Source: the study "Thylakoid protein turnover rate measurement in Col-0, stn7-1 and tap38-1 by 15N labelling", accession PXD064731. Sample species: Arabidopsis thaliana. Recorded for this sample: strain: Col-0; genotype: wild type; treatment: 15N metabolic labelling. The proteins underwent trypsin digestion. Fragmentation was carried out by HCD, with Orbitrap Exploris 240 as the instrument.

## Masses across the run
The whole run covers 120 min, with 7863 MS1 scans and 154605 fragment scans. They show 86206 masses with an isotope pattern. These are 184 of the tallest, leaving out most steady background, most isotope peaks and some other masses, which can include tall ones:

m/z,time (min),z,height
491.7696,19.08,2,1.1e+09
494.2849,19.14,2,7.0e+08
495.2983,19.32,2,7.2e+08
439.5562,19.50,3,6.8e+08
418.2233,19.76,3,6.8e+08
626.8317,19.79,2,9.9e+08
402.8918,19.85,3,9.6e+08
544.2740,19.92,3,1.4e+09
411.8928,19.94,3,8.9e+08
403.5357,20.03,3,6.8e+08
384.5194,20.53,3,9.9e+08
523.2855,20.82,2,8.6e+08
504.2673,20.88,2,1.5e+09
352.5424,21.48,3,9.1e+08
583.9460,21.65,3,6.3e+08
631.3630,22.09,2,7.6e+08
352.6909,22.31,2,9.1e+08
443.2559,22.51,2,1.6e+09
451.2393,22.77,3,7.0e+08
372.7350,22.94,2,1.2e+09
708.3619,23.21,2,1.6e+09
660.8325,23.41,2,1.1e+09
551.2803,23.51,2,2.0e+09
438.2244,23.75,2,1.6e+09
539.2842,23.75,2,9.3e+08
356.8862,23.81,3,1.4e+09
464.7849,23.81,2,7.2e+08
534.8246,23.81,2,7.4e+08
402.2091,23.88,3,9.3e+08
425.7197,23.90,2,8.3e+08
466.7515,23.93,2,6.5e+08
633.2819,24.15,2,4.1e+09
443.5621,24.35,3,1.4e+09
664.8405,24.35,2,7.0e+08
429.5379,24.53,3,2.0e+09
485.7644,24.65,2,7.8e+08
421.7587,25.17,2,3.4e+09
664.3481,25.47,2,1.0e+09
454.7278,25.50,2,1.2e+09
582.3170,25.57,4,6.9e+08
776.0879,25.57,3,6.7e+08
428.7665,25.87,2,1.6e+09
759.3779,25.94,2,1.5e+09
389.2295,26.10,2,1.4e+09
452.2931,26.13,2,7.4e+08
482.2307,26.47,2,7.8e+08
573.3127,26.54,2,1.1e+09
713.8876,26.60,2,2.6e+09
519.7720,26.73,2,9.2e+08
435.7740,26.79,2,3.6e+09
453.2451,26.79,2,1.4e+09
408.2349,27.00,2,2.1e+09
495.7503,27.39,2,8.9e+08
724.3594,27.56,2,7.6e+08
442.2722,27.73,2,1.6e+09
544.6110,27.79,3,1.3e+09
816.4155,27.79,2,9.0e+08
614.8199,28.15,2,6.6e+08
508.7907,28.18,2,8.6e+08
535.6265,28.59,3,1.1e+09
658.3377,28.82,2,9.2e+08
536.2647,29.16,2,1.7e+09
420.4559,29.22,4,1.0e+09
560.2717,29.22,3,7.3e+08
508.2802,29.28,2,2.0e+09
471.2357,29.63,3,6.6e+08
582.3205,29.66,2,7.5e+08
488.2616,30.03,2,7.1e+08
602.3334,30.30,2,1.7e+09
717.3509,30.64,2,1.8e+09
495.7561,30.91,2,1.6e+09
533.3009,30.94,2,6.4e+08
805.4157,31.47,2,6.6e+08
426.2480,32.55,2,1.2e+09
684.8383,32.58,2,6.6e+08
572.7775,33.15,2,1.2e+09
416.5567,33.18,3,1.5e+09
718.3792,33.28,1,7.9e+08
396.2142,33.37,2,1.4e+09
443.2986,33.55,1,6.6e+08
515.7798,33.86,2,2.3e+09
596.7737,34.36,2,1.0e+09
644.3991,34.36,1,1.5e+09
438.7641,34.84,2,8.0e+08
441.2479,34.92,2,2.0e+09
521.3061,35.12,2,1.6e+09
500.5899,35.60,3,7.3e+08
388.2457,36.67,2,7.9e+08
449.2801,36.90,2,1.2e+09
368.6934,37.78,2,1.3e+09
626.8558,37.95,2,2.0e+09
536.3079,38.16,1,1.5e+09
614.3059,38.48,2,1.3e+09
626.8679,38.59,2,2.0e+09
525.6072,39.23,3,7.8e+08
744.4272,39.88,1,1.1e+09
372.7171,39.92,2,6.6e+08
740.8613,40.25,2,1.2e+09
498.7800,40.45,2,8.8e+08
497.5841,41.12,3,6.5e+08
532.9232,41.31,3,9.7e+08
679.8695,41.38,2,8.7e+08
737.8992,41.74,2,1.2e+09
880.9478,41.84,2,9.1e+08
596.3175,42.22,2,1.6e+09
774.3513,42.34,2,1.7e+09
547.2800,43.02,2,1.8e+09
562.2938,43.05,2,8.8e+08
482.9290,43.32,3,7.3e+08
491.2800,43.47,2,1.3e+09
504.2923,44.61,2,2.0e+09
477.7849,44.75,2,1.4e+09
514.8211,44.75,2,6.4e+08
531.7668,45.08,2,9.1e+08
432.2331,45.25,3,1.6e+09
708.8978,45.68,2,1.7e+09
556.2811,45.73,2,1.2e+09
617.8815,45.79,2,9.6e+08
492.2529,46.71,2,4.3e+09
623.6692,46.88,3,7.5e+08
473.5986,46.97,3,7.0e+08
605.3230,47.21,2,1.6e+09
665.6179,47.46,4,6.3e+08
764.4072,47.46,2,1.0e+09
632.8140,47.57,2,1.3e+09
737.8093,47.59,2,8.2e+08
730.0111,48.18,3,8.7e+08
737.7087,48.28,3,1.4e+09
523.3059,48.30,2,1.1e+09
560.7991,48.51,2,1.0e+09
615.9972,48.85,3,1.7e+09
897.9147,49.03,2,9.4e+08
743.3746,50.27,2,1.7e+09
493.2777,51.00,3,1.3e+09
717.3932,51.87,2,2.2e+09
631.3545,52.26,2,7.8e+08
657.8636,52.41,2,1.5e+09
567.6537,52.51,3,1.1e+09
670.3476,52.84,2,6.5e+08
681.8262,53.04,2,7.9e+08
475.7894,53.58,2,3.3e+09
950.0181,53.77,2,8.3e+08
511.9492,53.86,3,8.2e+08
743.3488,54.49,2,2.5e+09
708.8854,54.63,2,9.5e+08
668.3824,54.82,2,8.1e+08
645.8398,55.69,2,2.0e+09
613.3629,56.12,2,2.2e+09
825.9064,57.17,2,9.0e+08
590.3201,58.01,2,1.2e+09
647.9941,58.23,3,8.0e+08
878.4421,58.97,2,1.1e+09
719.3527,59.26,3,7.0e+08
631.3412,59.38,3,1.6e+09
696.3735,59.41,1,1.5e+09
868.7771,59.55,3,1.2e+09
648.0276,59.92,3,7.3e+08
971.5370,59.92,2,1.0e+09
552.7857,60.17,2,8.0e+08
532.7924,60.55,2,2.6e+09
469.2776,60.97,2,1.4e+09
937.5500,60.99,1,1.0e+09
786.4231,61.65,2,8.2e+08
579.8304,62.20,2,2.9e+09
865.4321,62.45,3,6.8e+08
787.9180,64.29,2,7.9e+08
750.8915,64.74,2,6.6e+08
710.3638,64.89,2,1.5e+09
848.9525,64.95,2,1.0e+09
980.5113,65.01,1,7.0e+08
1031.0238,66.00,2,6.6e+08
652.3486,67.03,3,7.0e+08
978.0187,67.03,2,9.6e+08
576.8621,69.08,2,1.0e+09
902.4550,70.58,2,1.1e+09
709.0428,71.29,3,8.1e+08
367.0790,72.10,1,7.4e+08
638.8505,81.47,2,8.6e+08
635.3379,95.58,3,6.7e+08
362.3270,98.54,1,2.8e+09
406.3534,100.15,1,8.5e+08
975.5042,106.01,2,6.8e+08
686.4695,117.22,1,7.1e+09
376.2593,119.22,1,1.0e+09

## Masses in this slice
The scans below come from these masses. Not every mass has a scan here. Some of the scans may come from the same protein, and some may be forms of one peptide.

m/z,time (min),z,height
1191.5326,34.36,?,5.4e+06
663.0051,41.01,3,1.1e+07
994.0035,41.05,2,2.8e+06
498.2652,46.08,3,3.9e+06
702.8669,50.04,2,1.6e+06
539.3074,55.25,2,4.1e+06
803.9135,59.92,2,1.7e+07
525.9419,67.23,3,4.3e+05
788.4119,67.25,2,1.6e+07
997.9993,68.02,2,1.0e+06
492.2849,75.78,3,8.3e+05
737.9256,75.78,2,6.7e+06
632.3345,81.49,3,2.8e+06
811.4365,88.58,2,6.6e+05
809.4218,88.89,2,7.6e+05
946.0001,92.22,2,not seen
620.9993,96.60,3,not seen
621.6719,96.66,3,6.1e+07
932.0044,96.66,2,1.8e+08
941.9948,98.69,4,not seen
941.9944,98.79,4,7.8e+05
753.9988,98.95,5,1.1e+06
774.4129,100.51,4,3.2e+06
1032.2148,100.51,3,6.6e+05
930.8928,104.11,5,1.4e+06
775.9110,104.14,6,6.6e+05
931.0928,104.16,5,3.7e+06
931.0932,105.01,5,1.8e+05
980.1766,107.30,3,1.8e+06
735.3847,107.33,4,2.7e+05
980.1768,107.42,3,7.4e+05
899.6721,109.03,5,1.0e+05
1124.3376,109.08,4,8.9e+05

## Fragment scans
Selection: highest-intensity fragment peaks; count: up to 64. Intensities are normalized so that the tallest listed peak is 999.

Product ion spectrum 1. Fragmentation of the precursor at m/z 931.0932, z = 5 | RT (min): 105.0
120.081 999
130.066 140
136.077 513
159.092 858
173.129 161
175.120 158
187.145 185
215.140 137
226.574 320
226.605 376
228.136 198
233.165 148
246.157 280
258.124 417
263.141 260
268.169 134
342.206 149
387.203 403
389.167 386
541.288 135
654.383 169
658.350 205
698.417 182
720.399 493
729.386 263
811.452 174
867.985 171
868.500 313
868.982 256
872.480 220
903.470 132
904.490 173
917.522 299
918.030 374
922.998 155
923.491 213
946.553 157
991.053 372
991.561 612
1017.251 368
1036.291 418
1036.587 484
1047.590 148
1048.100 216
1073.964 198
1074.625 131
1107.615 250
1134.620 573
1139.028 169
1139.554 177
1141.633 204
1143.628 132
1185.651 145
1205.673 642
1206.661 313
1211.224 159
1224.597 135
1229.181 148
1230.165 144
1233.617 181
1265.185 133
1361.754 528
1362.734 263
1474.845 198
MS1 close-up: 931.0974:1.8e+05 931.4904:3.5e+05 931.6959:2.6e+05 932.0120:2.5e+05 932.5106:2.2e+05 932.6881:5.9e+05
Peak assignments: 175.120 = y1 +R, 811.452 = y12++, 867.985 = y13++ +I, 917.522 = y14++ +V, 991.053 = y15++ +F, 1047.590 = y16++ +L, 1141.633 = y18++ +ST, 1185.651 = b10, 1474.845 = y11-H2O, 120.081 = immonium F, 136.077 = immonium Y, 159.092 = immonium W, 918.030 = y14++ isotope, 991.561 = y15++ isotope, 1048.100 = y16++ isotope
Possible sequences:
* IGIINVPEWYDAGKEQYFASSSTLFVIEFILFHYVEIRR selected as M+1 [50%]
* IGIIN[Deamidated]VPEWYDAGKEQYFASSSTLFVIEFILFHYVEIRR [5%]
A deamidated peptide is hard to tell from a heavier isotope of the unmodified one.

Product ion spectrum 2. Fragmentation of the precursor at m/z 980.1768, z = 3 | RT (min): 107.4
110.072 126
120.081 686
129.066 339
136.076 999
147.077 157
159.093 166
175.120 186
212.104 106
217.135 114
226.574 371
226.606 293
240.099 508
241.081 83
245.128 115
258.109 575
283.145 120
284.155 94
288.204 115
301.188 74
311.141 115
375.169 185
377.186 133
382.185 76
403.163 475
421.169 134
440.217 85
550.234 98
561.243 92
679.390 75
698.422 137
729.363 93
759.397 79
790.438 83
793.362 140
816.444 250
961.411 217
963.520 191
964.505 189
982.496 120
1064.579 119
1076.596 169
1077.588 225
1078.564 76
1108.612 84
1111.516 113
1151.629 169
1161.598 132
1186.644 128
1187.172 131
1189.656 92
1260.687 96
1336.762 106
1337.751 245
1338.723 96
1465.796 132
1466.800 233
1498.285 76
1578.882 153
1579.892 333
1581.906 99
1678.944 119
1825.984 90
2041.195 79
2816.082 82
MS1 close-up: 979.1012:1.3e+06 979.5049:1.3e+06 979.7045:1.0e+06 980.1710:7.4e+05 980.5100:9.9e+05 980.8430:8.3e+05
Peak assignments: 175.120 = y1 +R, 288.204 = y2 +I, 679.390 = y5 +YVE, 816.444 = y6 +H, 963.520 = y7 +F, 1076.596 = y8 +L, 1189.656 = y9 +I, 1336.762 = y10 +F, 1465.796 = y11 +E, 1578.882 = y12 +I, 258.109 = b2 +EQ, 421.169 = b3 +Y, 240.099 = b2-H2O, 241.081 = b2-NH3, 403.163 = b3-H2O, 550.234 = b4-H2O, 283.145 = int(YF-CO), 311.141 = int(YF), 110.072 = immonium H, 120.081 = immonium F, 136.076 = immonium Y, 1466.800 = y11 isotope
Possible sequences:
* EQYFASSSTLFVIEFILFHYVEIR [99%]

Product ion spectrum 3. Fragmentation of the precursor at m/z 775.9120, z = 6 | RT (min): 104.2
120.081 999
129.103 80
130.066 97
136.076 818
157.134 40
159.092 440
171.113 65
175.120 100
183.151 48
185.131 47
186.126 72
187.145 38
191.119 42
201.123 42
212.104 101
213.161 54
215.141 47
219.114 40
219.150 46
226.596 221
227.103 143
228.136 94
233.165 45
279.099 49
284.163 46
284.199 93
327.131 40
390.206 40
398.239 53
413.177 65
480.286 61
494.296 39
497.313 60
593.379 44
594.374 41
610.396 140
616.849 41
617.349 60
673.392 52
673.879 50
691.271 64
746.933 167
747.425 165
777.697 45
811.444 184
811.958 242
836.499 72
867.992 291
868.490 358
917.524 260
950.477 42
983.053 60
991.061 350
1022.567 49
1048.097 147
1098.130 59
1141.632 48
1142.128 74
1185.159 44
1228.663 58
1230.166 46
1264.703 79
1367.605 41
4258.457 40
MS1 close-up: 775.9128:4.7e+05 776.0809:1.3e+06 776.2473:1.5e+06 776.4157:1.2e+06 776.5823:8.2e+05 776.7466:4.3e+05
Peak assignments: 175.120 = y1 +R, 616.849 = y9++, 673.392 = y10++ +I, 746.933 = y11++ +F, 811.444 = y12++ +E, 867.992 = y13++ +I, 917.524 = y14++ +V, 991.061 = y15++ +F, 1098.130 = y17++ +TL, 1141.632 = y18++ +S, 1185.159 = y19++ +S, 1228.663 = y20++ +S, 171.113 = b2 +IG, 284.199 = b3 +I, 610.396 = b6 +INV, 836.499 = b8 +PE, 1022.567 = b9 +W, 494.296 = b5-NH3, 186.126 = int(GK), 187.145 = int(TL-CO), 191.119 = int(FA-CO), 213.161 = int(VI), 215.141 = int(TL), 219.114 = int(FA), 227.103 = int(PE), 228.136 = int(IN), 279.099 = int(YD), 390.206 = int(IEF), 398.239 = int(GIIN), 691.271 = int(PEWYD), 120.081 = immonium F, 136.076 = immonium Y, 159.092 = immonium W, 617.349 = y9++ isotope, 868.490 = y13++ isotope, 1142.128 = y18++ isotope
Possible sequences:
* IGIINVPEWYDAGKEQYFASSSTLFVIEFILFHYVEIRR [90%]

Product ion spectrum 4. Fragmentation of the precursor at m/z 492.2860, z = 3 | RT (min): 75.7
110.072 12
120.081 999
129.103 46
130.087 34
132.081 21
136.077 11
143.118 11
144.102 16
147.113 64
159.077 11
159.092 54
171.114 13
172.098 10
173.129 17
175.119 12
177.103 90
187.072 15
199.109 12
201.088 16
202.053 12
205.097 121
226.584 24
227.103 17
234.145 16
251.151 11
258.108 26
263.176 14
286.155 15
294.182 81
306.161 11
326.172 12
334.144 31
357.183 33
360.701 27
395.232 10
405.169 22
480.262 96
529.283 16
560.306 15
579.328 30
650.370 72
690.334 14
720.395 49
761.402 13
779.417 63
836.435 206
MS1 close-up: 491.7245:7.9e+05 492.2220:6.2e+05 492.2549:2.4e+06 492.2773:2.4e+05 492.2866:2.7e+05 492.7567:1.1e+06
Peak assignments: 147.113 = y1 +K, 395.232 = y3 +FT, 720.395 = y6 +PEV, 360.701 = y6++, 171.114 = b2 +LG, 529.283 = b6, 129.103 = y1-H2O, 130.087 = y1-NH3, 143.118 = a2, 199.109 = int(PE-CO), 227.103 = int(PE), 326.172 = int(PEV), 120.081 = immonium F
Possible sequences:
* LGVAGMLLPEVFTK [90%]
Apparently also in the isolation window: FGEAVWFK/2 at m/z 492.25, with 205.097 = b2, 294.182 = y2, 334.144 = b3, 480.262 = y3, 579.328 = y4, 650.370 = y5, 779.417 = y6, 836.435 = y7

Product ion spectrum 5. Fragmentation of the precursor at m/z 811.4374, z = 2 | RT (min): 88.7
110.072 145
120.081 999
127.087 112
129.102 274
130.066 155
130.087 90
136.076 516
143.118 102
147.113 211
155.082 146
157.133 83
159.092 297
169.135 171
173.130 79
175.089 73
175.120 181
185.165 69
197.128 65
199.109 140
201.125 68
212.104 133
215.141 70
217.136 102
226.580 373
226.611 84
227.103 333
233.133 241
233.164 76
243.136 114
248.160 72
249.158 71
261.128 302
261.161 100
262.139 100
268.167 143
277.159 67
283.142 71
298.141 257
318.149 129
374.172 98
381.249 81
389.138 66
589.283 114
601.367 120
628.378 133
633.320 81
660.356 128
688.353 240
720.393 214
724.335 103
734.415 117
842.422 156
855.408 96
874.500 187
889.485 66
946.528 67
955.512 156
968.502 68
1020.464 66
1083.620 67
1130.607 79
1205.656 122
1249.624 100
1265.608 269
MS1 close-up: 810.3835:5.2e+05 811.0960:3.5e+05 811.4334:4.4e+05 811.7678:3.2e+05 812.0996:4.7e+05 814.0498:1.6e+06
Peak assignments: 147.113 = y1 +K, 248.160 = y2 +T, 720.393 = y6, 1205.656 = y11, 261.128 = b2 +M[Oxidation]L, 318.149 = b3 +G, 129.102 = y1-H2O, 130.087 = y1-NH3, 197.128 = b2-CH4SO, 233.133 = a2, 120.081 = immonium F
Possible sequences:
* M[Oxidation]LGVAGMLLPEVFTK [90%]

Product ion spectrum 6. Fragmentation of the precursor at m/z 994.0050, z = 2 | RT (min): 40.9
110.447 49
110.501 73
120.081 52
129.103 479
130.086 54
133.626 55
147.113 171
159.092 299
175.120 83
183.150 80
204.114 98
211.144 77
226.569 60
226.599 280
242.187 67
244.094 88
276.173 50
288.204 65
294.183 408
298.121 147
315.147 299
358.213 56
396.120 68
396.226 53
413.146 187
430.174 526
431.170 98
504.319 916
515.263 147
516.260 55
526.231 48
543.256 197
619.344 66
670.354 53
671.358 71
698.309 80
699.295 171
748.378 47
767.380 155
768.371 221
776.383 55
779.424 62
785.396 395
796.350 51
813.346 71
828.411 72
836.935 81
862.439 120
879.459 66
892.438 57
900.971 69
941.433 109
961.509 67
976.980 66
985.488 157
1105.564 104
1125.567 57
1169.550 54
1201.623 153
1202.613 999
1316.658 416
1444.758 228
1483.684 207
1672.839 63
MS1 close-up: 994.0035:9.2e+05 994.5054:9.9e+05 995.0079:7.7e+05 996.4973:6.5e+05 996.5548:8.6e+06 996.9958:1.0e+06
Peak assignments: 147.113 = y1 +K, 294.183 = y2 +F, 504.319 = y4 +PI, 619.344 = y5 +D, 748.378 = y6 +Q[Deamidated], 862.439 = y7 +N, 961.509 = y8 +V, 1105.564 = y10 +GS, 1202.613 = y11 +P, 1316.658 = y12 +N, 1444.758 = y13 +K, 779.424 = y14++ +I, 1672.839 = y15 +D, 836.935 = y15++, 900.971 = y16++ +Q, 315.147 = b2 +WQ, 430.174 = b3 +D, 543.256 = b4 +I, 671.358 = b5 +K, 785.396 = b6 +N, 1125.567 = b10, 1483.684 = b13 +NQ[Deamidated]D, 129.103 = y1-H2O, 130.086 = y1-NH3, 276.173 = y2-H2O, 516.260 = y9-NH3++, 828.411 = y15-NH3++, 892.438 = y16-NH3++, 298.121 = b2-NH3, 413.146 = b3-NH3, 526.231 = b4-NH3, 767.380 = b6-H2O, 768.371 = b6-NH3, 515.263 = a4, 985.488 = parent-NH3++, 183.150 = int(PI-CO), 211.144 = int(PI), 242.187 = int(IK), 244.094 = int(QD), 358.213 = int(PIF), 120.081 = immonium F, 159.092 = immonium W
Possible sequences:
* WQDIKNPGSVNQ[Deamidated]DPIFK [90%]
* WQDIKNPGSVN[Deamidated]QDPIFK [10%]
Too few site-determining ions to place the modification firmly.

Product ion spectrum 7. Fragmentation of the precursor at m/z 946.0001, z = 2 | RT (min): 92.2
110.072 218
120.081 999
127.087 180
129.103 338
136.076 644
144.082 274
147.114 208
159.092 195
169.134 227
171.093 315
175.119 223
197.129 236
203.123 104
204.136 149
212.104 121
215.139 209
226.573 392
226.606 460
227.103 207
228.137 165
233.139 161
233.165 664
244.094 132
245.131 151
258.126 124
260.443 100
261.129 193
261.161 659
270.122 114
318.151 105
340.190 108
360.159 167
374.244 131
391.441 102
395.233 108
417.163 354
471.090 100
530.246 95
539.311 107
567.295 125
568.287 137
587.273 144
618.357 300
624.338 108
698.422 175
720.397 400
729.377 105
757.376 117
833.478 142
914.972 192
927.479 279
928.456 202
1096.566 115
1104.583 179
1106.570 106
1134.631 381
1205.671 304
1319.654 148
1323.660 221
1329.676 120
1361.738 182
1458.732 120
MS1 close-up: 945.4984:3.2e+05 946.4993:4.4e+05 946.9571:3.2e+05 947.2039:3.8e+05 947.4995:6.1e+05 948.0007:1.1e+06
Against scan 4, this peptide measures about 416.15 Da heavier. The peaks in common include that scan's y1, y3 and y6. Shifted by that mass: that scan's b2 to 587.273 (b5 here).
Peak assignments: 147.114 = y1 +K, 395.233 = y3 +FT, 720.397 = y6 +PEV, 833.478 = y7 +L, 539.311 = y9++ +ML, 1134.631 = y10 +G, 1205.671 = y11 +A, 417.163 = b3 +[Formyl]-WAM, 530.246 = b4 +L, 587.273 = b5 +G, 757.376 = b7 +VA, 129.103 = y1-H2O, 258.126 = a2, 729.377 = a7, 228.137 = int(GVA), 340.190 = int(LPE), 120.081 = immonium F, 159.092 = immonium W
Possible sequences:
* [Formyl]-WAMLGVAGMLLPEVFTK [80%]

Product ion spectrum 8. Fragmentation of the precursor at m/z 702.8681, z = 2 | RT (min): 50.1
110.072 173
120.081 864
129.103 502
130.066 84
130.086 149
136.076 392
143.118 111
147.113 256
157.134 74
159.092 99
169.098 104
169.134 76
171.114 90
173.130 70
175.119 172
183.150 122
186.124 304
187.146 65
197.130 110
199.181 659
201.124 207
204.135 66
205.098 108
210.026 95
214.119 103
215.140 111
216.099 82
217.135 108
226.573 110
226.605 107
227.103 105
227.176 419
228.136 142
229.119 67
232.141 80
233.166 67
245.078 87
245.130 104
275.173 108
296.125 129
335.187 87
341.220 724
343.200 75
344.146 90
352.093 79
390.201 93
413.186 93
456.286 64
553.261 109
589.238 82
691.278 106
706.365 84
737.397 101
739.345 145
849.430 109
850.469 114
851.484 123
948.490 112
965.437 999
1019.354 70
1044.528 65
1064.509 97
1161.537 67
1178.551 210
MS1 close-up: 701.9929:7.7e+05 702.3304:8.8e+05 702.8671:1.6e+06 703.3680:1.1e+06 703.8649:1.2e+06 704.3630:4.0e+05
Peak assignments: 147.113 = y1 +K, 204.135 = y2 +G, 275.173 = y3 +A, 390.201 = y4 +D, 553.261 = y5 +Y, 739.345 = y6 +W, 965.437 = y8 +PE, 1064.509 = y9 +V, 1178.551 = y10 +N, 227.176 = b2 +II, 341.220 = b3 +N, 129.103 = y1-H2O, 130.086 = y1-NH3, 186.124 = y2-H2O, 199.181 = a2, 169.134 = int(VP-CO), 197.130 = int(VP), 214.119 = int(NV), 227.103 = int(PE), 228.136 = int(IN), 413.186 = int(PEW), 691.278 = int(PEWYD), 136.076 = immonium Y, 159.092 = immonium W
Possible sequences:
* IINVPEWYDAGK [99%]

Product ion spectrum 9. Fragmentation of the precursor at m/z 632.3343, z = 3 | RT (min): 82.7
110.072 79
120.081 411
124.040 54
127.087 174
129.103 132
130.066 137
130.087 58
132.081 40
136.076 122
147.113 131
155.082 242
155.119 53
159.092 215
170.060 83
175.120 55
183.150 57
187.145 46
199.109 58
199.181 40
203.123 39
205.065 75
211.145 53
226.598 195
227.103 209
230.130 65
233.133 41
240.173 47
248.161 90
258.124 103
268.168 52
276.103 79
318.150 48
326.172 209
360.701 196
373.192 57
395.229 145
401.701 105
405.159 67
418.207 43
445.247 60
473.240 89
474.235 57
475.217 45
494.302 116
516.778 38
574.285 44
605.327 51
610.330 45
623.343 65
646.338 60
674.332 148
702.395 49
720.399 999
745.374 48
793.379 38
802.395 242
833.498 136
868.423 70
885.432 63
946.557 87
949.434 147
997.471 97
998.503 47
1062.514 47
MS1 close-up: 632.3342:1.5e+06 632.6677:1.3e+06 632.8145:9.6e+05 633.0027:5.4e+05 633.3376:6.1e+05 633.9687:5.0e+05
Relative to scan 5, this peptide measures about 273.12 Da heavier. The peaks in common include scan 5's y1, y2 and y6.
Peak assignments: 147.113 = y1 +K, 248.161 = y2 +T, 395.229 = y3 +F, 494.302 = y4 +V, 623.343 = y5 +E, 720.399 = y6 +P, 360.701 = y6++, 946.557 = y8 +LL, 258.124 = b2 +WA, 405.159 = b3 +M[Oxidation], 674.332 = b6 +LGV, 745.374 = b7 +A, 802.395 = b8 +G, 949.434 = b9 +M[Oxidation], 1062.514 = b10 +L, 129.103 = y1-H2O, 130.087 = y1-NH3, 605.327 = y5-H2O, 885.432 = b9-CH4SO, 230.130 = a2, 646.338 = a6, 183.150 = int(LP-CO), 199.109 = int(PE-CO), 205.065 = int(GM[Oxidation]), 211.145 = int(LP), 227.103 = int(PE), 276.103 = int(AGM[Oxidation]), 318.150 = int(M[Oxidation]LG), 326.172 = int(PEV), 473.240 = int(PEVF), 574.285 = int(PEVFT), 120.081 = immonium F, 159.092 = immonium W
Possible sequences:
* WAM[Oxidation]LGVAGM[Oxidation]LLPEVFTK [99%]

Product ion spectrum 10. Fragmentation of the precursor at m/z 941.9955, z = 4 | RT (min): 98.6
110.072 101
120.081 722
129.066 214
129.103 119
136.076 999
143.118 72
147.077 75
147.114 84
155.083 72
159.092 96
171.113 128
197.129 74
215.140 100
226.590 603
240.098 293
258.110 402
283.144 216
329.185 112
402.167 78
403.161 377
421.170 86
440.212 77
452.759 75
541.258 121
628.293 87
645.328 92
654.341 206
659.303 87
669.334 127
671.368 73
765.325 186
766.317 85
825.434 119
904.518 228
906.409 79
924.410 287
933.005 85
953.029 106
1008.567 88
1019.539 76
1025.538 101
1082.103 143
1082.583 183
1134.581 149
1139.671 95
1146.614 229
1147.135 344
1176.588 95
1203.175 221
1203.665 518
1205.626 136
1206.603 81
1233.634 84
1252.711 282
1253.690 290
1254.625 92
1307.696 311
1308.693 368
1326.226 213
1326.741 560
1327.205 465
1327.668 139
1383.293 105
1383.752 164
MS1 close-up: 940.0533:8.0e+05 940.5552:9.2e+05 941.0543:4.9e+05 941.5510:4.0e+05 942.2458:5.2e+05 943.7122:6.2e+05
Peak assignments: 147.114 = y1 +K, 1008.567 = y15++, 1082.103 = y16++ +F, 1146.614 = y17++ +E, 1203.175 = y18++ +I, 1252.711 = y19++ +V, 1326.226 = y20++ +F, 258.110 = b2 +EQ, 421.170 = b3 +Y, 129.103 = y1-H2O, 671.368 = y5-H2O, 240.098 = b2-H2O, 403.161 = b3-H2O, 110.072 = immonium H, 120.081 = immonium F, 136.076 = immonium Y, 159.092 = immonium W
Possible sequences:
* EQYFASSSTLFVIEFILFHYVEIRRWQDIK [90%]

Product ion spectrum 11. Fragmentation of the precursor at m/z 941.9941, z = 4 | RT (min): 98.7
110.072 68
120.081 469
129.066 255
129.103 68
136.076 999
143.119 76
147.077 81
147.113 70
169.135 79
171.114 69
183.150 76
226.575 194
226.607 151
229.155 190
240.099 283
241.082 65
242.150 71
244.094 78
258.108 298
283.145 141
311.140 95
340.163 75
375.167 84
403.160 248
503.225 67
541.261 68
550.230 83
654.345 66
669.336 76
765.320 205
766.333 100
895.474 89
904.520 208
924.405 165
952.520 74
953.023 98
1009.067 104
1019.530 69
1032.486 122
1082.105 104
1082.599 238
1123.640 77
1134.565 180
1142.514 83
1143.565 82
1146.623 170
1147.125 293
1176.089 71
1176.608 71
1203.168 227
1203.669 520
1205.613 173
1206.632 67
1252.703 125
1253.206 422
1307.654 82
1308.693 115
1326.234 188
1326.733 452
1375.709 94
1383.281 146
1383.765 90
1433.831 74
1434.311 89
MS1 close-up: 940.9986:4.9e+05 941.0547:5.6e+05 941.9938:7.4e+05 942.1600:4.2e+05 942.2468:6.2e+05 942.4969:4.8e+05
The same precursor as scan 10 and at about the same time. The peaks in common include scan 10's b2, y1, y16++, y17++, y18++, y19++ and y20++.
Peak assignments: 147.113 = y1 +K, 895.474 = y13++, 1082.105 = y16++ +FIL, 1146.623 = y17++ +E, 1203.168 = y18++ +I, 1252.703 = y19++ +V, 1326.234 = y20++ +F, 258.108 = b2 +EQ, 129.103 = y1-H2O, 240.099 = b2-H2O, 241.082 = b2-NH3, 403.160 = b3-H2O, 550.230 = b4-H2O, 110.072 = immonium H, 120.081 = immonium F, 136.076 = immonium Y, 1082.599 = y16++ isotope, 1147.125 = y17++ isotope, 1203.669 = y18++ isotope, 1326.733 = y20++ isotope
Possible sequences:
* EQYFASSSTLFVIEFILFHYVEIRRWQDIK [90%]
Apparently also in the isolation window: INGLDGVGEGNDLYPGGQYFDPLGLADDPVTFAELK/4 at m/z 942.46, with 904.520 = y8, 1134.565 = y10, 1205.613 = y11, 1375.709 = y13

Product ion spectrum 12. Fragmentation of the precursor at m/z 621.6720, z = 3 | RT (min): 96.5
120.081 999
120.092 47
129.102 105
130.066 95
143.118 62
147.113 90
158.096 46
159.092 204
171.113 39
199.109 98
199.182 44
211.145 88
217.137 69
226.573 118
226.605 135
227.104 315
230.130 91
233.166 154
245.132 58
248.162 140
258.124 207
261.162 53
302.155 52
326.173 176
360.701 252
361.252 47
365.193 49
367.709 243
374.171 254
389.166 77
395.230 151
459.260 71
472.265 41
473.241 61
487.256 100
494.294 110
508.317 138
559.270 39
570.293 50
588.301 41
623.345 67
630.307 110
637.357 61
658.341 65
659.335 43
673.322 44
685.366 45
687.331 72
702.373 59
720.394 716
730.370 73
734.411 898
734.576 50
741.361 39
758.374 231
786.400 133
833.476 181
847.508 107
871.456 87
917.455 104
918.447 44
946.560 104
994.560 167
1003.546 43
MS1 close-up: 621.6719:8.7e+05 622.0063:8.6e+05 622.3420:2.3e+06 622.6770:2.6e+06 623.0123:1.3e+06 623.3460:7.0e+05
Compared with scan 9, the neutral mass is about 31.99 Da lighter. The peaks in common include that scan's y1, y2, y3, y4, y5, y6, y6++ and y8.
Peak assignments: 147.113 = y1 +K, 248.162 = y2 +T, 395.230 = y3 +F, 494.294 = y4 +V, 623.345 = y5 +E, 720.394 = y6 +P, 360.701 = y6++, 833.476 = y7 +L, 946.560 = y8 +L, 258.124 = b2 +WA, 389.166 = b3 +M, 559.270 = b5 +LG, 658.341 = b6 +V, 786.400 = b8 +AG, 129.102 = y1-H2O, 230.130 = a2, 143.118 = int(LG-CO), 171.113 = int(LG), 199.109 = int(PE-CO), 211.145 = int(LP), 217.137 = int(ML-CO), 227.104 = int(PE), 245.132 = int(ML), 302.155 = int(MLG), 326.173 = int(PEV), 473.241 = int(PEVF), 120.081 = immonium F, 159.092 = immonium W
Possible sequences:
* WAMLGVAGMLLPEVFTK [99%]

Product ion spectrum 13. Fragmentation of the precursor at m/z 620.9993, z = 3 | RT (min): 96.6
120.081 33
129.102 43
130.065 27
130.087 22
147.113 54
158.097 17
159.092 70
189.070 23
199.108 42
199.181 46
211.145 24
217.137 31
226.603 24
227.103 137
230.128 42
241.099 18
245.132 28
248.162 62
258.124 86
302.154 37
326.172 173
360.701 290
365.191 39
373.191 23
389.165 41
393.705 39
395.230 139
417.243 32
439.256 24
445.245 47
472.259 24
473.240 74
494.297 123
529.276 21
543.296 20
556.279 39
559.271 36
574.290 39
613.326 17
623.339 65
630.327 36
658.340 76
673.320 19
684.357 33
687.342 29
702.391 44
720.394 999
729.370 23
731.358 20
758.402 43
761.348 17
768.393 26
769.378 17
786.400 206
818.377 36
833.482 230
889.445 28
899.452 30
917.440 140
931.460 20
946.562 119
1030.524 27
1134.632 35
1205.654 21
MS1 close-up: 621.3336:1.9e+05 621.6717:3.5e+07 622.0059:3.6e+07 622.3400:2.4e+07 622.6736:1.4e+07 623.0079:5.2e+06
Peak assignments: -
Possible sequences: not identified

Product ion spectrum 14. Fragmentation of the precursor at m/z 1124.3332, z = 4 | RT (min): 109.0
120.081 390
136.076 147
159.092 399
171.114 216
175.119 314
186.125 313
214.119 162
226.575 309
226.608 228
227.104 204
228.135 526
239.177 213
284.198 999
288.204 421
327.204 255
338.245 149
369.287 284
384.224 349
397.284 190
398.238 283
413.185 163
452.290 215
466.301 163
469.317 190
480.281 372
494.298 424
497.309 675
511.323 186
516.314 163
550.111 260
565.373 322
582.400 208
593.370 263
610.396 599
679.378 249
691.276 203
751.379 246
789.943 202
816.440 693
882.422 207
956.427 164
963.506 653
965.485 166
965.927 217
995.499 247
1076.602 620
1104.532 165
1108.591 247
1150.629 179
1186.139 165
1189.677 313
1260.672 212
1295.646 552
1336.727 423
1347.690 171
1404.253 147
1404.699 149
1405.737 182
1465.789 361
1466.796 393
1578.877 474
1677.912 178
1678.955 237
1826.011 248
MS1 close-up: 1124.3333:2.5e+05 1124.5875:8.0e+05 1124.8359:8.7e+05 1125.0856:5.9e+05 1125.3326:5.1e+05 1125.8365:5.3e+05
Against scan 3, the neutral mass is about 156.12 Da lighter. Shared peaks include that scan's b2, b3, b6 and y1. Shifted by that mass, divided by the ion's charge: that scan's y13++ to 789.943 (y12++ here).
Peak assignments: 175.119 = y1 +R, 288.204 = y2 +I, 516.314 = y4 +VE, 679.378 = y5 +Y, 816.440 = y6 +H, 963.506 = y7 +F, 1076.602 = y8 +L, 1189.677 = y9 +I, 1336.727 = y10 +F, 1465.789 = y11 +E, 1578.877 = y12 +I, 789.943 = y12++, 1150.629 = y19++, 1186.139 = y20++ +A, 1295.646 = y32+++, 171.114 = b2 +IG, 284.198 = b3 +I, 397.284 = b4 +I, 511.323 = b5 +N, 610.396 = b6 +V, 494.298 = b5-NH3, 593.370 = b6-NH3, 369.287 = a4, 582.400 = a6, 186.125 = int(GK), 214.119 = int(NV), 227.104 = int(PE), 228.135 = int(IN), 327.204 = int(INV), 398.238 = int(GIIN), 413.185 = int(PEW), 691.276 = int(PEWYD), 120.081 = immonium F, 136.076 = immonium Y, 159.092 = immonium W, 1466.796 = y11 isotope
Possible sequences:
* IGIINVPEWYDAGKEQYFASSSTLFVIEFILFHYVEIR [99%]

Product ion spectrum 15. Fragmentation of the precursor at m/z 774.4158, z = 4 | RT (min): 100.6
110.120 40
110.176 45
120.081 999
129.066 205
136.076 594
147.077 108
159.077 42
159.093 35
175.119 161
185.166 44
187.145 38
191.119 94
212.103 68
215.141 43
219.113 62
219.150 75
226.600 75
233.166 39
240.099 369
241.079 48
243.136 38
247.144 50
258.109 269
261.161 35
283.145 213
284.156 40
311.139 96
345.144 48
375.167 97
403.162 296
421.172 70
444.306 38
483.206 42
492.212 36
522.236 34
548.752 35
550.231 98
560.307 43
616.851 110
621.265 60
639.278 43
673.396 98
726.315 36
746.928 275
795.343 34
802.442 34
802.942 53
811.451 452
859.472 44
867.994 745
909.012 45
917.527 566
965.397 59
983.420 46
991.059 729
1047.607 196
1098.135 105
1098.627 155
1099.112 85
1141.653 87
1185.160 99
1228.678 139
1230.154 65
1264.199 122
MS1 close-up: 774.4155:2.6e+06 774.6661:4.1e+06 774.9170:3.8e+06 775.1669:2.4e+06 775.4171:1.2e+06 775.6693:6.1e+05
Against scan 2, the neutral mass is about 156.13 Da heavier. The peaks in common include that scan's b2, b3 and y1.
Peak assignments: 175.119 = y1 +R, 444.306 = y3 +IR, 560.307 = y8++, 616.851 = y9++ +L, 673.396 = y10++ +I, 746.928 = y11++ +F, 811.451 = y12++ +E, 867.994 = y13++ +I, 917.527 = y14++ +V, 991.059 = y15++ +F, 1047.607 = y16++ +L, 1098.135 = y17++ +T, 1141.653 = y18++ +S, 1185.160 = y19++ +S, 1228.678 = y20++ +S, 1264.199 = y21++ +A, 258.109 = b2 +EQ, 421.172 = b3 +Y, 639.278 = b5 +FA, 726.315 = b6 +S, 802.442 = y12-H2O++, 802.942 = y12-NH3++, 859.472 = y13-NH3++, 909.012 = y14-NH3++, 240.099 = b2-H2O, 241.079 = b2-NH3, 403.162 = b3-H2O, 550.231 = b4-H2O, 621.265 = b5-H2O, 795.343 = b7-H2O, 983.420 = b9-H2O, 159.077 = int(AS), 187.145 = int(TL-CO), 191.119 = int(FA-CO), 215.141 = int(TL), 219.113 = int(FA), 219.150 = int(FV-CO), 233.166 = int(LF-CO), 243.136 = int(IE), 247.144 = int(FV), 261.161 = int(LF), 283.145 = int(YF-CO), 311.139 = int(YF), 120.081 = immonium F, 136.076 = immonium Y, 1098.627 = y17++ isotope
Possible sequences:
* EQYFASSSTLFVIEFILFHYVEIRR [90%]

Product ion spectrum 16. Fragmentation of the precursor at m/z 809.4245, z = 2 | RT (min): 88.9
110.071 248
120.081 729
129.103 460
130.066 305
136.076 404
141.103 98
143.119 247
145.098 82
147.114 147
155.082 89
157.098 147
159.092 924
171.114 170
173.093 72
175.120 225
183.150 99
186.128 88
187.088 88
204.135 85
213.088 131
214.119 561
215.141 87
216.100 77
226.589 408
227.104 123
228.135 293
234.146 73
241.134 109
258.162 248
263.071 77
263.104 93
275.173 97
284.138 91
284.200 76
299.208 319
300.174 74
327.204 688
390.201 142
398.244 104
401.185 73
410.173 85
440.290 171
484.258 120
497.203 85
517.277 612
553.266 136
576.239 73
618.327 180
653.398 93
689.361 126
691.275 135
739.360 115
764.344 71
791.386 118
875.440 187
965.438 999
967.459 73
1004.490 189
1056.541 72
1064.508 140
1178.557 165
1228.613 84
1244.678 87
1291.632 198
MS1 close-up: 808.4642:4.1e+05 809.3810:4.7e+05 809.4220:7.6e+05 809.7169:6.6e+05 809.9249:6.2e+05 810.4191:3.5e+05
Compared with scan 8, the neutral mass is about 213.11 Da heavier. The peaks in common include scan 8's y1, y2, y3, y4, y5, y8, y9 and y10. Shifted by that mass: scan 8's b2 to 440.290 (b4 here).
Peak assignments: 147.114 = y1 +K, 204.135 = y2 +G, 275.173 = y3 +A, 390.201 = y4 +D, 553.266 = y5 +Y, 965.438 = y8 +PEW, 1064.508 = y9 +V, 1178.557 = y10 +N, 1291.632 = y11 +I, 157.098 = b1 +[Carbamyl]-I, 214.119 = b2 +G, 327.204 = b3 +I, 440.290 = b4 +I, 653.398 = b6 +NV, 129.103 = a1, 299.208 = a3, 143.119 = int(GI-CO), 171.114 = int(GI), 227.104 = int(PE), 228.135 = int(IN), 284.200 = int(GII), 398.244 = int(GIIN), 691.275 = int(PEWYD), 136.076 = immonium Y, 159.092 = immonium W
Possible sequences:
* [Carbamyl]-IGIINVPEWYDAGK [90%]

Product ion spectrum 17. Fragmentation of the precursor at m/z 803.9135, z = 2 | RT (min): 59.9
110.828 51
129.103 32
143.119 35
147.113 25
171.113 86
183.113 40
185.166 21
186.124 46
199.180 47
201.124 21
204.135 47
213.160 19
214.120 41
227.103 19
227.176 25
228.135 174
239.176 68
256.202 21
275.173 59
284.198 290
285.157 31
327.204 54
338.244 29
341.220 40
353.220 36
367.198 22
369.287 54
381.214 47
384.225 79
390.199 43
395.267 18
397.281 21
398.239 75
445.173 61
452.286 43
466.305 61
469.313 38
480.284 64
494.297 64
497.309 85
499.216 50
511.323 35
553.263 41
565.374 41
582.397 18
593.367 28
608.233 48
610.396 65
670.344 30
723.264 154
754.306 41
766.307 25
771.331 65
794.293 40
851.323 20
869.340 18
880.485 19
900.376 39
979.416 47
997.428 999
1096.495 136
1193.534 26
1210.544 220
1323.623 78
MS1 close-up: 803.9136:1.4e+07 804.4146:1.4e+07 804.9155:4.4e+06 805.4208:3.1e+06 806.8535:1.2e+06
Relative to scan 16, the neutral mass is about 11.02 Da lighter. The peaks in common include that scan's y1, y2, y3, y4 and y5.
Peak assignments: 147.113 = y1 +K, 204.135 = y2 +G, 275.173 = y3 +A, 390.199 = y4 +D, 553.263 = y5 +Y, 771.331 = y6 +W[Dioxidation], 900.376 = y7 +E, 997.428 = y8 +P, 499.216 = y8++, 1096.495 = y9 +V, 1210.544 = y10 +N, 1323.623 = y11 +I, 171.113 = b2 +IG, 284.198 = b3 +I, 397.281 = b4 +I, 511.323 = b5 +N, 610.396 = b6 +V, 129.103 = y1-H2O, 186.124 = y2-H2O, 754.306 = y6-NH3, 979.416 = y8-H2O, 494.297 = b5-NH3, 593.367 = b6-NH3, 143.119 = a2, 256.202 = a3, 369.287 = a4, 582.397 = a6, 199.180 = int(II-CO), 214.120 = int(NV), 227.103 = int(PE), 227.176 = int(II), 228.135 = int(IN), 327.204 = int(INV), 341.220 = int(IIN), 398.239 = int(GIIN), 445.173 = int(PEW[Dioxidation]), 608.233 = int(PEW[Dioxidation]Y), 723.264 = int(PEW[Dioxidation]YD)
Possible sequences:
* IGIINVPEW[Dioxidation]YDAGK [90%]

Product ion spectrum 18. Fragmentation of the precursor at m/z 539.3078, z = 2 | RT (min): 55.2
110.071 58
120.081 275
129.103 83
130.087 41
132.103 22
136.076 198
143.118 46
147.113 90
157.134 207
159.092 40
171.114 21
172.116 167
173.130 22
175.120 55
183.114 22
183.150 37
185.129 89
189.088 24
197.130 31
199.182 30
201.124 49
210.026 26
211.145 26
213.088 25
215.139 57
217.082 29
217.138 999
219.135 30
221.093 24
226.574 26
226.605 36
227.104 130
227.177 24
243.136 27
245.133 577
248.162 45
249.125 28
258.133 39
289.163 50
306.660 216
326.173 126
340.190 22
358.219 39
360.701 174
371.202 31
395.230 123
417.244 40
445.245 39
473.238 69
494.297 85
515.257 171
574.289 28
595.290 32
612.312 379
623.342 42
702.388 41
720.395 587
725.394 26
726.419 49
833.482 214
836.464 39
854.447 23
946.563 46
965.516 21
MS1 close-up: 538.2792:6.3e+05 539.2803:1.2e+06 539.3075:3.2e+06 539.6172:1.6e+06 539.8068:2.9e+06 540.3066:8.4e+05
Against scan 4, this peptide measures about 397.24 Da lighter. Recurring here: that scan's y1, y3, y6 and y6++.
Peak assignments: 147.113 = y1 +K, 248.162 = y2 +T, 395.230 = y3 +F, 494.297 = y4 +V, 623.342 = y5 +E, 720.395 = y6 +P, 360.701 = y6++, 833.482 = y7 +L, 417.244 = y7++, 946.563 = y8 +L, 245.133 = b2 +ML, 358.219 = b3 +L, 129.103 = y1-H2O, 130.087 = y1-NH3, 702.388 = y6-H2O, 217.138 = a2, 183.150 = int(LP-CO), 199.182 = int(LL-CO), 211.145 = int(LP), 227.104 = int(PE), 227.177 = int(LL), 249.125 = int(FT), 326.173 = int(PEV), 340.190 = int(LPE), 473.238 = int(PEVF), 574.289 = int(PEVFT), 120.081 = immonium F
Possible sequences:
* MLLPEVFTK [99%]

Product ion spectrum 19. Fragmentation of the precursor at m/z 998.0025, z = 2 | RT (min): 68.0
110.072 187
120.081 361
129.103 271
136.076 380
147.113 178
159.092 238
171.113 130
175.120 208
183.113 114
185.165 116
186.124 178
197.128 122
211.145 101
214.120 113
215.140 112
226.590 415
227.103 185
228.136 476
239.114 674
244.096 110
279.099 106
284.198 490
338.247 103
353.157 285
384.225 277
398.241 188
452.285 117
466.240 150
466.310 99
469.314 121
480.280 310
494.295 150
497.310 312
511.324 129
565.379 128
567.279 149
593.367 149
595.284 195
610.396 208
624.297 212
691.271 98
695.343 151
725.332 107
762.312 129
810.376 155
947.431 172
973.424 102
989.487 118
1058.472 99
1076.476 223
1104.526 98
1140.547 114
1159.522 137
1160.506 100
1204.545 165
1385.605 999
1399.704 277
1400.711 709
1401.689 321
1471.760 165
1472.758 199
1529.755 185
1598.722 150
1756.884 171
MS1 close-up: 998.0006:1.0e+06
Relative to scan 14, this peptide measures about 2499.31 Da lighter. The peaks in common include scan 14's b2, b3, b5 and b6.
Peak assignments: 567.279 = y4, 624.297 = y5 +G, 695.343 = y6 +A, 810.376 = y7 +D, 973.424 = y8 +Y, 1159.522 = y9 +W, 1385.605 = y11 +PE, 1598.722 = y13 +NV, 171.113 = b2 +IG, 284.198 = b3 +I, 511.324 = b5 +IN, 610.396 = b6 +V, 494.295 = b5-NH3, 593.367 = b6-NH3, 989.487 = parent-NH3++, 244.096 = int(DAG), 398.241 = int(GIIN), 691.271 = int(PEWYD), 762.312 = int(PEWYDA), 136.076 = immonium Y, 159.092 = immonium W
Possible sequences:
* IGIINVPEWYDAGKEQY [99%]

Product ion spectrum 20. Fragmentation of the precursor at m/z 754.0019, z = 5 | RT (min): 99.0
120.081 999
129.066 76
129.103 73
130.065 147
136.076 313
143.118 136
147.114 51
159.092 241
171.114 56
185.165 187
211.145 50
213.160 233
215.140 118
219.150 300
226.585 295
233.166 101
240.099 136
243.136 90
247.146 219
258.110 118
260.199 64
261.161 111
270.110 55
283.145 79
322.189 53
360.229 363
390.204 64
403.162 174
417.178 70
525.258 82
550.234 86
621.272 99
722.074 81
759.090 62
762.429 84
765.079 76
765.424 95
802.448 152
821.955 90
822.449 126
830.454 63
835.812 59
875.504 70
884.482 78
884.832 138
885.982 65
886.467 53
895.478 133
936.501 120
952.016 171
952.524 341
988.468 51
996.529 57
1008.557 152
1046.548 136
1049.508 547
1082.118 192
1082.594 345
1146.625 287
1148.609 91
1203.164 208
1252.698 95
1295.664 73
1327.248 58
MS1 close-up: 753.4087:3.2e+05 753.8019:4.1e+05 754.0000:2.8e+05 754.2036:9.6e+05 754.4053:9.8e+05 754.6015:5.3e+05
Peak assignments: 147.114 = y1 +K, 260.199 = y2 +I, 821.955 = y12++, 895.478 = y13++ +F, 952.016 = y14++ +L, 1008.557 = y15++ +I, 1082.118 = y16++ +F, 1146.625 = y17++ +E, 1203.164 = y18++ +I, 802.448 = y18+++, 1252.698 = y19++ +V, 884.482 = y20+++ +F, 258.110 = b2 +EQ, 129.103 = y1-H2O, 243.136 = y4-H2O++, 886.467 = y13-H2O++, 240.099 = b2-H2O, 403.162 = b3-H2O, 550.234 = b4-H2O, 621.272 = b5-H2O, 185.165 = int(VI-CO), 213.160 = int(VI), 215.140 = int(TL), 219.150 = int(FV-CO), 233.166 = int(LF-CO), 247.146 = int(FV), 261.161 = int(LF), 360.229 = int(LFV), 390.204 = int(IEF), 120.081 = immonium F, 136.076 = immonium Y, 159.092 = immonium W, 952.524 = y14++ isotope
Possible sequences:
* EQYFASSSTLFVIEFILFHYVEIRRWQDIK selected as M+1 [90%]

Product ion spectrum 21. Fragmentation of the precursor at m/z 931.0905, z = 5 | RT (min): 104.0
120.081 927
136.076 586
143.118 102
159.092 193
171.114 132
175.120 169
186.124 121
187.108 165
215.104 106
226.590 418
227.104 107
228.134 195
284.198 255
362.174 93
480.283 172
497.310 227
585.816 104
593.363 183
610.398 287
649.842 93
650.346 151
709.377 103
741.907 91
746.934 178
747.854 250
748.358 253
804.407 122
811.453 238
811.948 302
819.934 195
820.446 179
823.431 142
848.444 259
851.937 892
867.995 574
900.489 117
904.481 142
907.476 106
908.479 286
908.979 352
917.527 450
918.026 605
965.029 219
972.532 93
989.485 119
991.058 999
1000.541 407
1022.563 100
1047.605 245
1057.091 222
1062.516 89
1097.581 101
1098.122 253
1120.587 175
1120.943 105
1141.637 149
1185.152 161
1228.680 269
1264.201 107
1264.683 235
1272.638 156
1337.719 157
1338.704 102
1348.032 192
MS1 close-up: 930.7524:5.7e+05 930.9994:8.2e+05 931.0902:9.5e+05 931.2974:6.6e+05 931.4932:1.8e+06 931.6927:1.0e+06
Peak assignments: 175.120 = y1 +R, 972.532 = y7, 746.934 = y11++, 811.453 = y12++ +E, 867.995 = y13++ +I, 917.527 = y14++ +V, 991.058 = y15++ +F, 1047.605 = y16++ +L, 1098.122 = y17++ +T, 1141.637 = y18++ +S, 1185.152 = y19++ +S, 1228.680 = y20++ +S, 1264.201 = y21++ +A, 1337.719 = y22++ +F, 171.114 = b2 +IG, 284.198 = b3 +I, 610.398 = b6 +INV, 1022.563 = b9 +PEW, 907.476 = b16++, 1062.516 = b18++ +YF, 1272.638 = b33+++, 593.363 = b6-NH3, 143.118 = a2, 186.124 = int(GK), 227.104 = int(PE), 228.134 = int(IN), 120.081 = immonium F, 136.076 = immonium Y, 159.092 = immonium W, 811.948 = y12++ isotope, 918.026 = y14++ isotope
Possible sequences:
* IGIINVPEWYDAGKEQYFASSSTLFVIEFILFHYVEIRR selected as M+1 [90%]
* IGIINVPEWYDAGKEQ[Deamidated]YFASSSTLFVIEFILFHYVEIRR [10%]
A deamidated peptide is hard to tell from a heavier isotope of the unmodified one.

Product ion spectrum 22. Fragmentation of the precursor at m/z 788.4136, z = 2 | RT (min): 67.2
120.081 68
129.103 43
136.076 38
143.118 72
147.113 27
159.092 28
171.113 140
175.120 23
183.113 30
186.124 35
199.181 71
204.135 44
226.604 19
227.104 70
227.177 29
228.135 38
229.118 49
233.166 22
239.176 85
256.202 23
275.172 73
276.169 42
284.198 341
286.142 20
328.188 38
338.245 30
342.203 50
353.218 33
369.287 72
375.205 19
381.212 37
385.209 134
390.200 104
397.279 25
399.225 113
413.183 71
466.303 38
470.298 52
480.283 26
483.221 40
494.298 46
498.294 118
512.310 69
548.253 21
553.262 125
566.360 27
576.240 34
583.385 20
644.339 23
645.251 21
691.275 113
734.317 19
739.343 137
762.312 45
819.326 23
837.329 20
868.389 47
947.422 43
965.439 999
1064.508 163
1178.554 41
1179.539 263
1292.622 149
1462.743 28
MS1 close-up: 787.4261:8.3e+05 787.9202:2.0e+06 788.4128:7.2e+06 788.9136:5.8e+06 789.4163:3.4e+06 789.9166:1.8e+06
Relative to scan 17, the neutral mass is about 31.00 Da lighter. Recurring here: scan 17's b2, b3, b4, y1, y2, y3, y4 and y5. Shifted by that mass: that scan's y10 to 1179.539, y11 to 1292.622.
Peak assignments: 147.113 = y1 +K, 204.135 = y2 +G, 275.172 = y3 +A, 390.200 = y4 +D, 553.262 = y5 +Y, 739.343 = y6 +W, 868.389 = y7 +E, 965.439 = y8 +P, 483.221 = y8++, 1064.508 = y9 +V, 1179.539 = y10 +N[Deamidated], 1292.622 = y11 +I, 171.113 = b2 +IG, 284.198 = b3 +I, 397.279 = b4 +I, 512.310 = b5 +N[Deamidated], 129.103 = y1-H2O, 186.124 = y2-H2O, 947.422 = y8-H2O, 494.298 = b5-H2O, 143.118 = a2, 256.202 = a3, 369.287 = a4, 199.181 = int(II-CO), 227.104 = int(PE), 227.177 = int(II), 229.118 = int(IN[Deamidated]), 328.188 = int(IN[Deamidated]V), 342.203 = int(IIN[Deamidated]), 399.225 = int(GIIN[Deamidated]), 413.183 = int(PEW), 691.275 = int(PEWYD), 762.312 = int(PEWYDA), 136.076 = immonium Y, 159.092 = immonium W
Possible sequences:
* IGIIN[Deamidated]VPEWYDAGK [99%]

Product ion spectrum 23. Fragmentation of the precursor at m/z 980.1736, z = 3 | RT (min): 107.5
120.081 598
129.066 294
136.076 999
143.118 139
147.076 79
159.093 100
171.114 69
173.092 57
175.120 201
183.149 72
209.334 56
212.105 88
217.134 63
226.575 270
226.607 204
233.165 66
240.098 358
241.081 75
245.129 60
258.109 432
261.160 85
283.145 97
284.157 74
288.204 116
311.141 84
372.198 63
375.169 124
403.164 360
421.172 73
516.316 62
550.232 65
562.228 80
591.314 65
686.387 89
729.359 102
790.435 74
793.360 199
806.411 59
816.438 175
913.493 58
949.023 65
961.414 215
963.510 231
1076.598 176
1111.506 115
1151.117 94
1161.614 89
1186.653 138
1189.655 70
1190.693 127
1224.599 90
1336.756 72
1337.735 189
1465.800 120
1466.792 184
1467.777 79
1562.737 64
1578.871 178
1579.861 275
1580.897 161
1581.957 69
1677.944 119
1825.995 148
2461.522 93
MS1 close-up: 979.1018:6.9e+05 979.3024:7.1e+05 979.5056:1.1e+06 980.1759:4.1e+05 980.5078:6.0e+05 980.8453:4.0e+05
Same precursor as scan 2 and at about the same time. Shared peaks include that scan's y1, y2, y6, y7, y8, y10, y11 and y12.
Peak assignments: 175.120 = y1 +R, 288.204 = y2 +I, 516.316 = y4 +VE, 816.438 = y6 +HY, 963.510 = y7 +F, 1076.598 = y8 +L, 1336.756 = y10 +FI, 1465.800 = y11 +E, 1578.871 = y12 +I, 1677.944 = y13 +V, 258.109 = b2 +EQ, 421.172 = b3 +Y, 240.098 = b2-H2O, 241.081 = b2-NH3, 403.164 = b3-H2O, 550.232 = b4-H2O, 233.165 = int(LF-CO), 261.160 = int(LF), 283.145 = int(YF-CO), 311.141 = int(YF), 120.081 = immonium F, 136.076 = immonium Y, 1466.792 = y11 isotope, 1579.861 = y12 isotope
Possible sequences:
* EQYFASSSTLFVIEFILFHYVEIR [99%]

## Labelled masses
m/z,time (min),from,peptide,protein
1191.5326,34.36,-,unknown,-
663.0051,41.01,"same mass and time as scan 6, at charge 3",WQDIKNPGSVNQ[Deamidated]DPIFK (site uncertain),LHCA4
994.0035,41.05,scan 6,WQDIKNPGSVNQ[Deamidated]DPIFK (site uncertain),LHCA4
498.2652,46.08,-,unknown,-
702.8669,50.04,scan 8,IINVPEWYDAGK,LHCA4
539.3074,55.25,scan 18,MLLPEVFTK,LHCA4
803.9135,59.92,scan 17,IGIINVPEW[Dioxidation]YDAGK,LHCA4
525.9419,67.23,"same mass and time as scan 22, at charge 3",IGIIN[Deamidated]VPEWYDAGK,LHCA4
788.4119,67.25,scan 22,IGIIN[Deamidated]VPEWYDAGK,LHCA4
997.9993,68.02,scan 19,IGIINVPEWYDAGKEQY,LHCA4
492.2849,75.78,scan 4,LGVAGMLLPEVFTK,LHCA4
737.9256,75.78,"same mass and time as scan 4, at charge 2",LGVAGMLLPEVFTK,LHCA4
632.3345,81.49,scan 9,WAM[Oxidation]LGVAGM[Oxidation]LLPEVFTK,LHCA4
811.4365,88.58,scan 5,M[Oxidation]LGVAGMLLPEVFTK,LHCA4
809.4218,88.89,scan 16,[Carbamyl]-IGIINVPEWYDAGK,LHCA4
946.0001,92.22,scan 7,[Formyl]-WAMLGVAGMLLPEVFTK (uncertain),"LHCA4, if the peptide is right"
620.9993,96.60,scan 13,unknown,-
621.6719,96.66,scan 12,WAMLGVAGMLLPEVFTK,LHCA4
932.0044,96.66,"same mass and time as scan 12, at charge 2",WAMLGVAGMLLPEVFTK,LHCA4
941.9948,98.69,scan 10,EQYFASSSTLFVIEFILFHYVEIRRWQDIK,LHCA4
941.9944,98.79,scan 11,EQYFASSSTLFVIEFILFHYVEIRRWQDIK,LHCA4
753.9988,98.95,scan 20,EQYFASSSTLFVIEFILFHYVEIRRWQDIK selected as M+1,LHCA4
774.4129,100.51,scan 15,EQYFASSSTLFVIEFILFHYVEIRR,LHCA4
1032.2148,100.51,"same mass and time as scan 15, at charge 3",EQYFASSSTLFVIEFILFHYVEIRR,LHCA4
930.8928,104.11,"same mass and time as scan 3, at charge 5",IGIINVPEWYDAGKEQYFASSSTLFVIEFILFHYVEIRR,LHCA4
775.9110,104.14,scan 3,IGIINVPEWYDAGKEQYFASSSTLFVIEFILFHYVEIRR,LHCA4
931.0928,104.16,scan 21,IGIINVPEWYDAGKEQYFASSSTLFVIEFILFHYVEIRR selected as M+1,LHCA4
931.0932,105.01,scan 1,IGIINVPEWYDAGKEQYFASSSTLFVIEFILFHYVEIRR selected as M+1 (uncertain),"LHCA4, if the peptide is right"
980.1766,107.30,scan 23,EQYFASSSTLFVIEFILFHYVEIR,LHCA4
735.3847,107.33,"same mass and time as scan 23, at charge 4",EQYFASSSTLFVIEFILFHYVEIR,LHCA4
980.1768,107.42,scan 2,EQYFASSSTLFVIEFILFHYVEIR,LHCA4
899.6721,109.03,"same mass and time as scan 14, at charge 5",IGIINVPEWYDAGKEQYFASSSTLFVIEFILFHYVEIR,LHCA4
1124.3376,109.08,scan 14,IGIINVPEWYDAGKEQYFASSSTLFVIEFILFHYVEIR,LHCA4

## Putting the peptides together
- Scans 2, 3, 4, 5, 6, 8, 9, 10, 11, 12, 14, 15, 16, 17, 18, 19, 20, 21, 22 and 23: 13 peptides of Chlorophyll a-b binding protein 4, chloroplastic (LHCA4, P27521). These scans cover residues 102-174 of its 251 residues. Scans 1 and 7 may belong here too.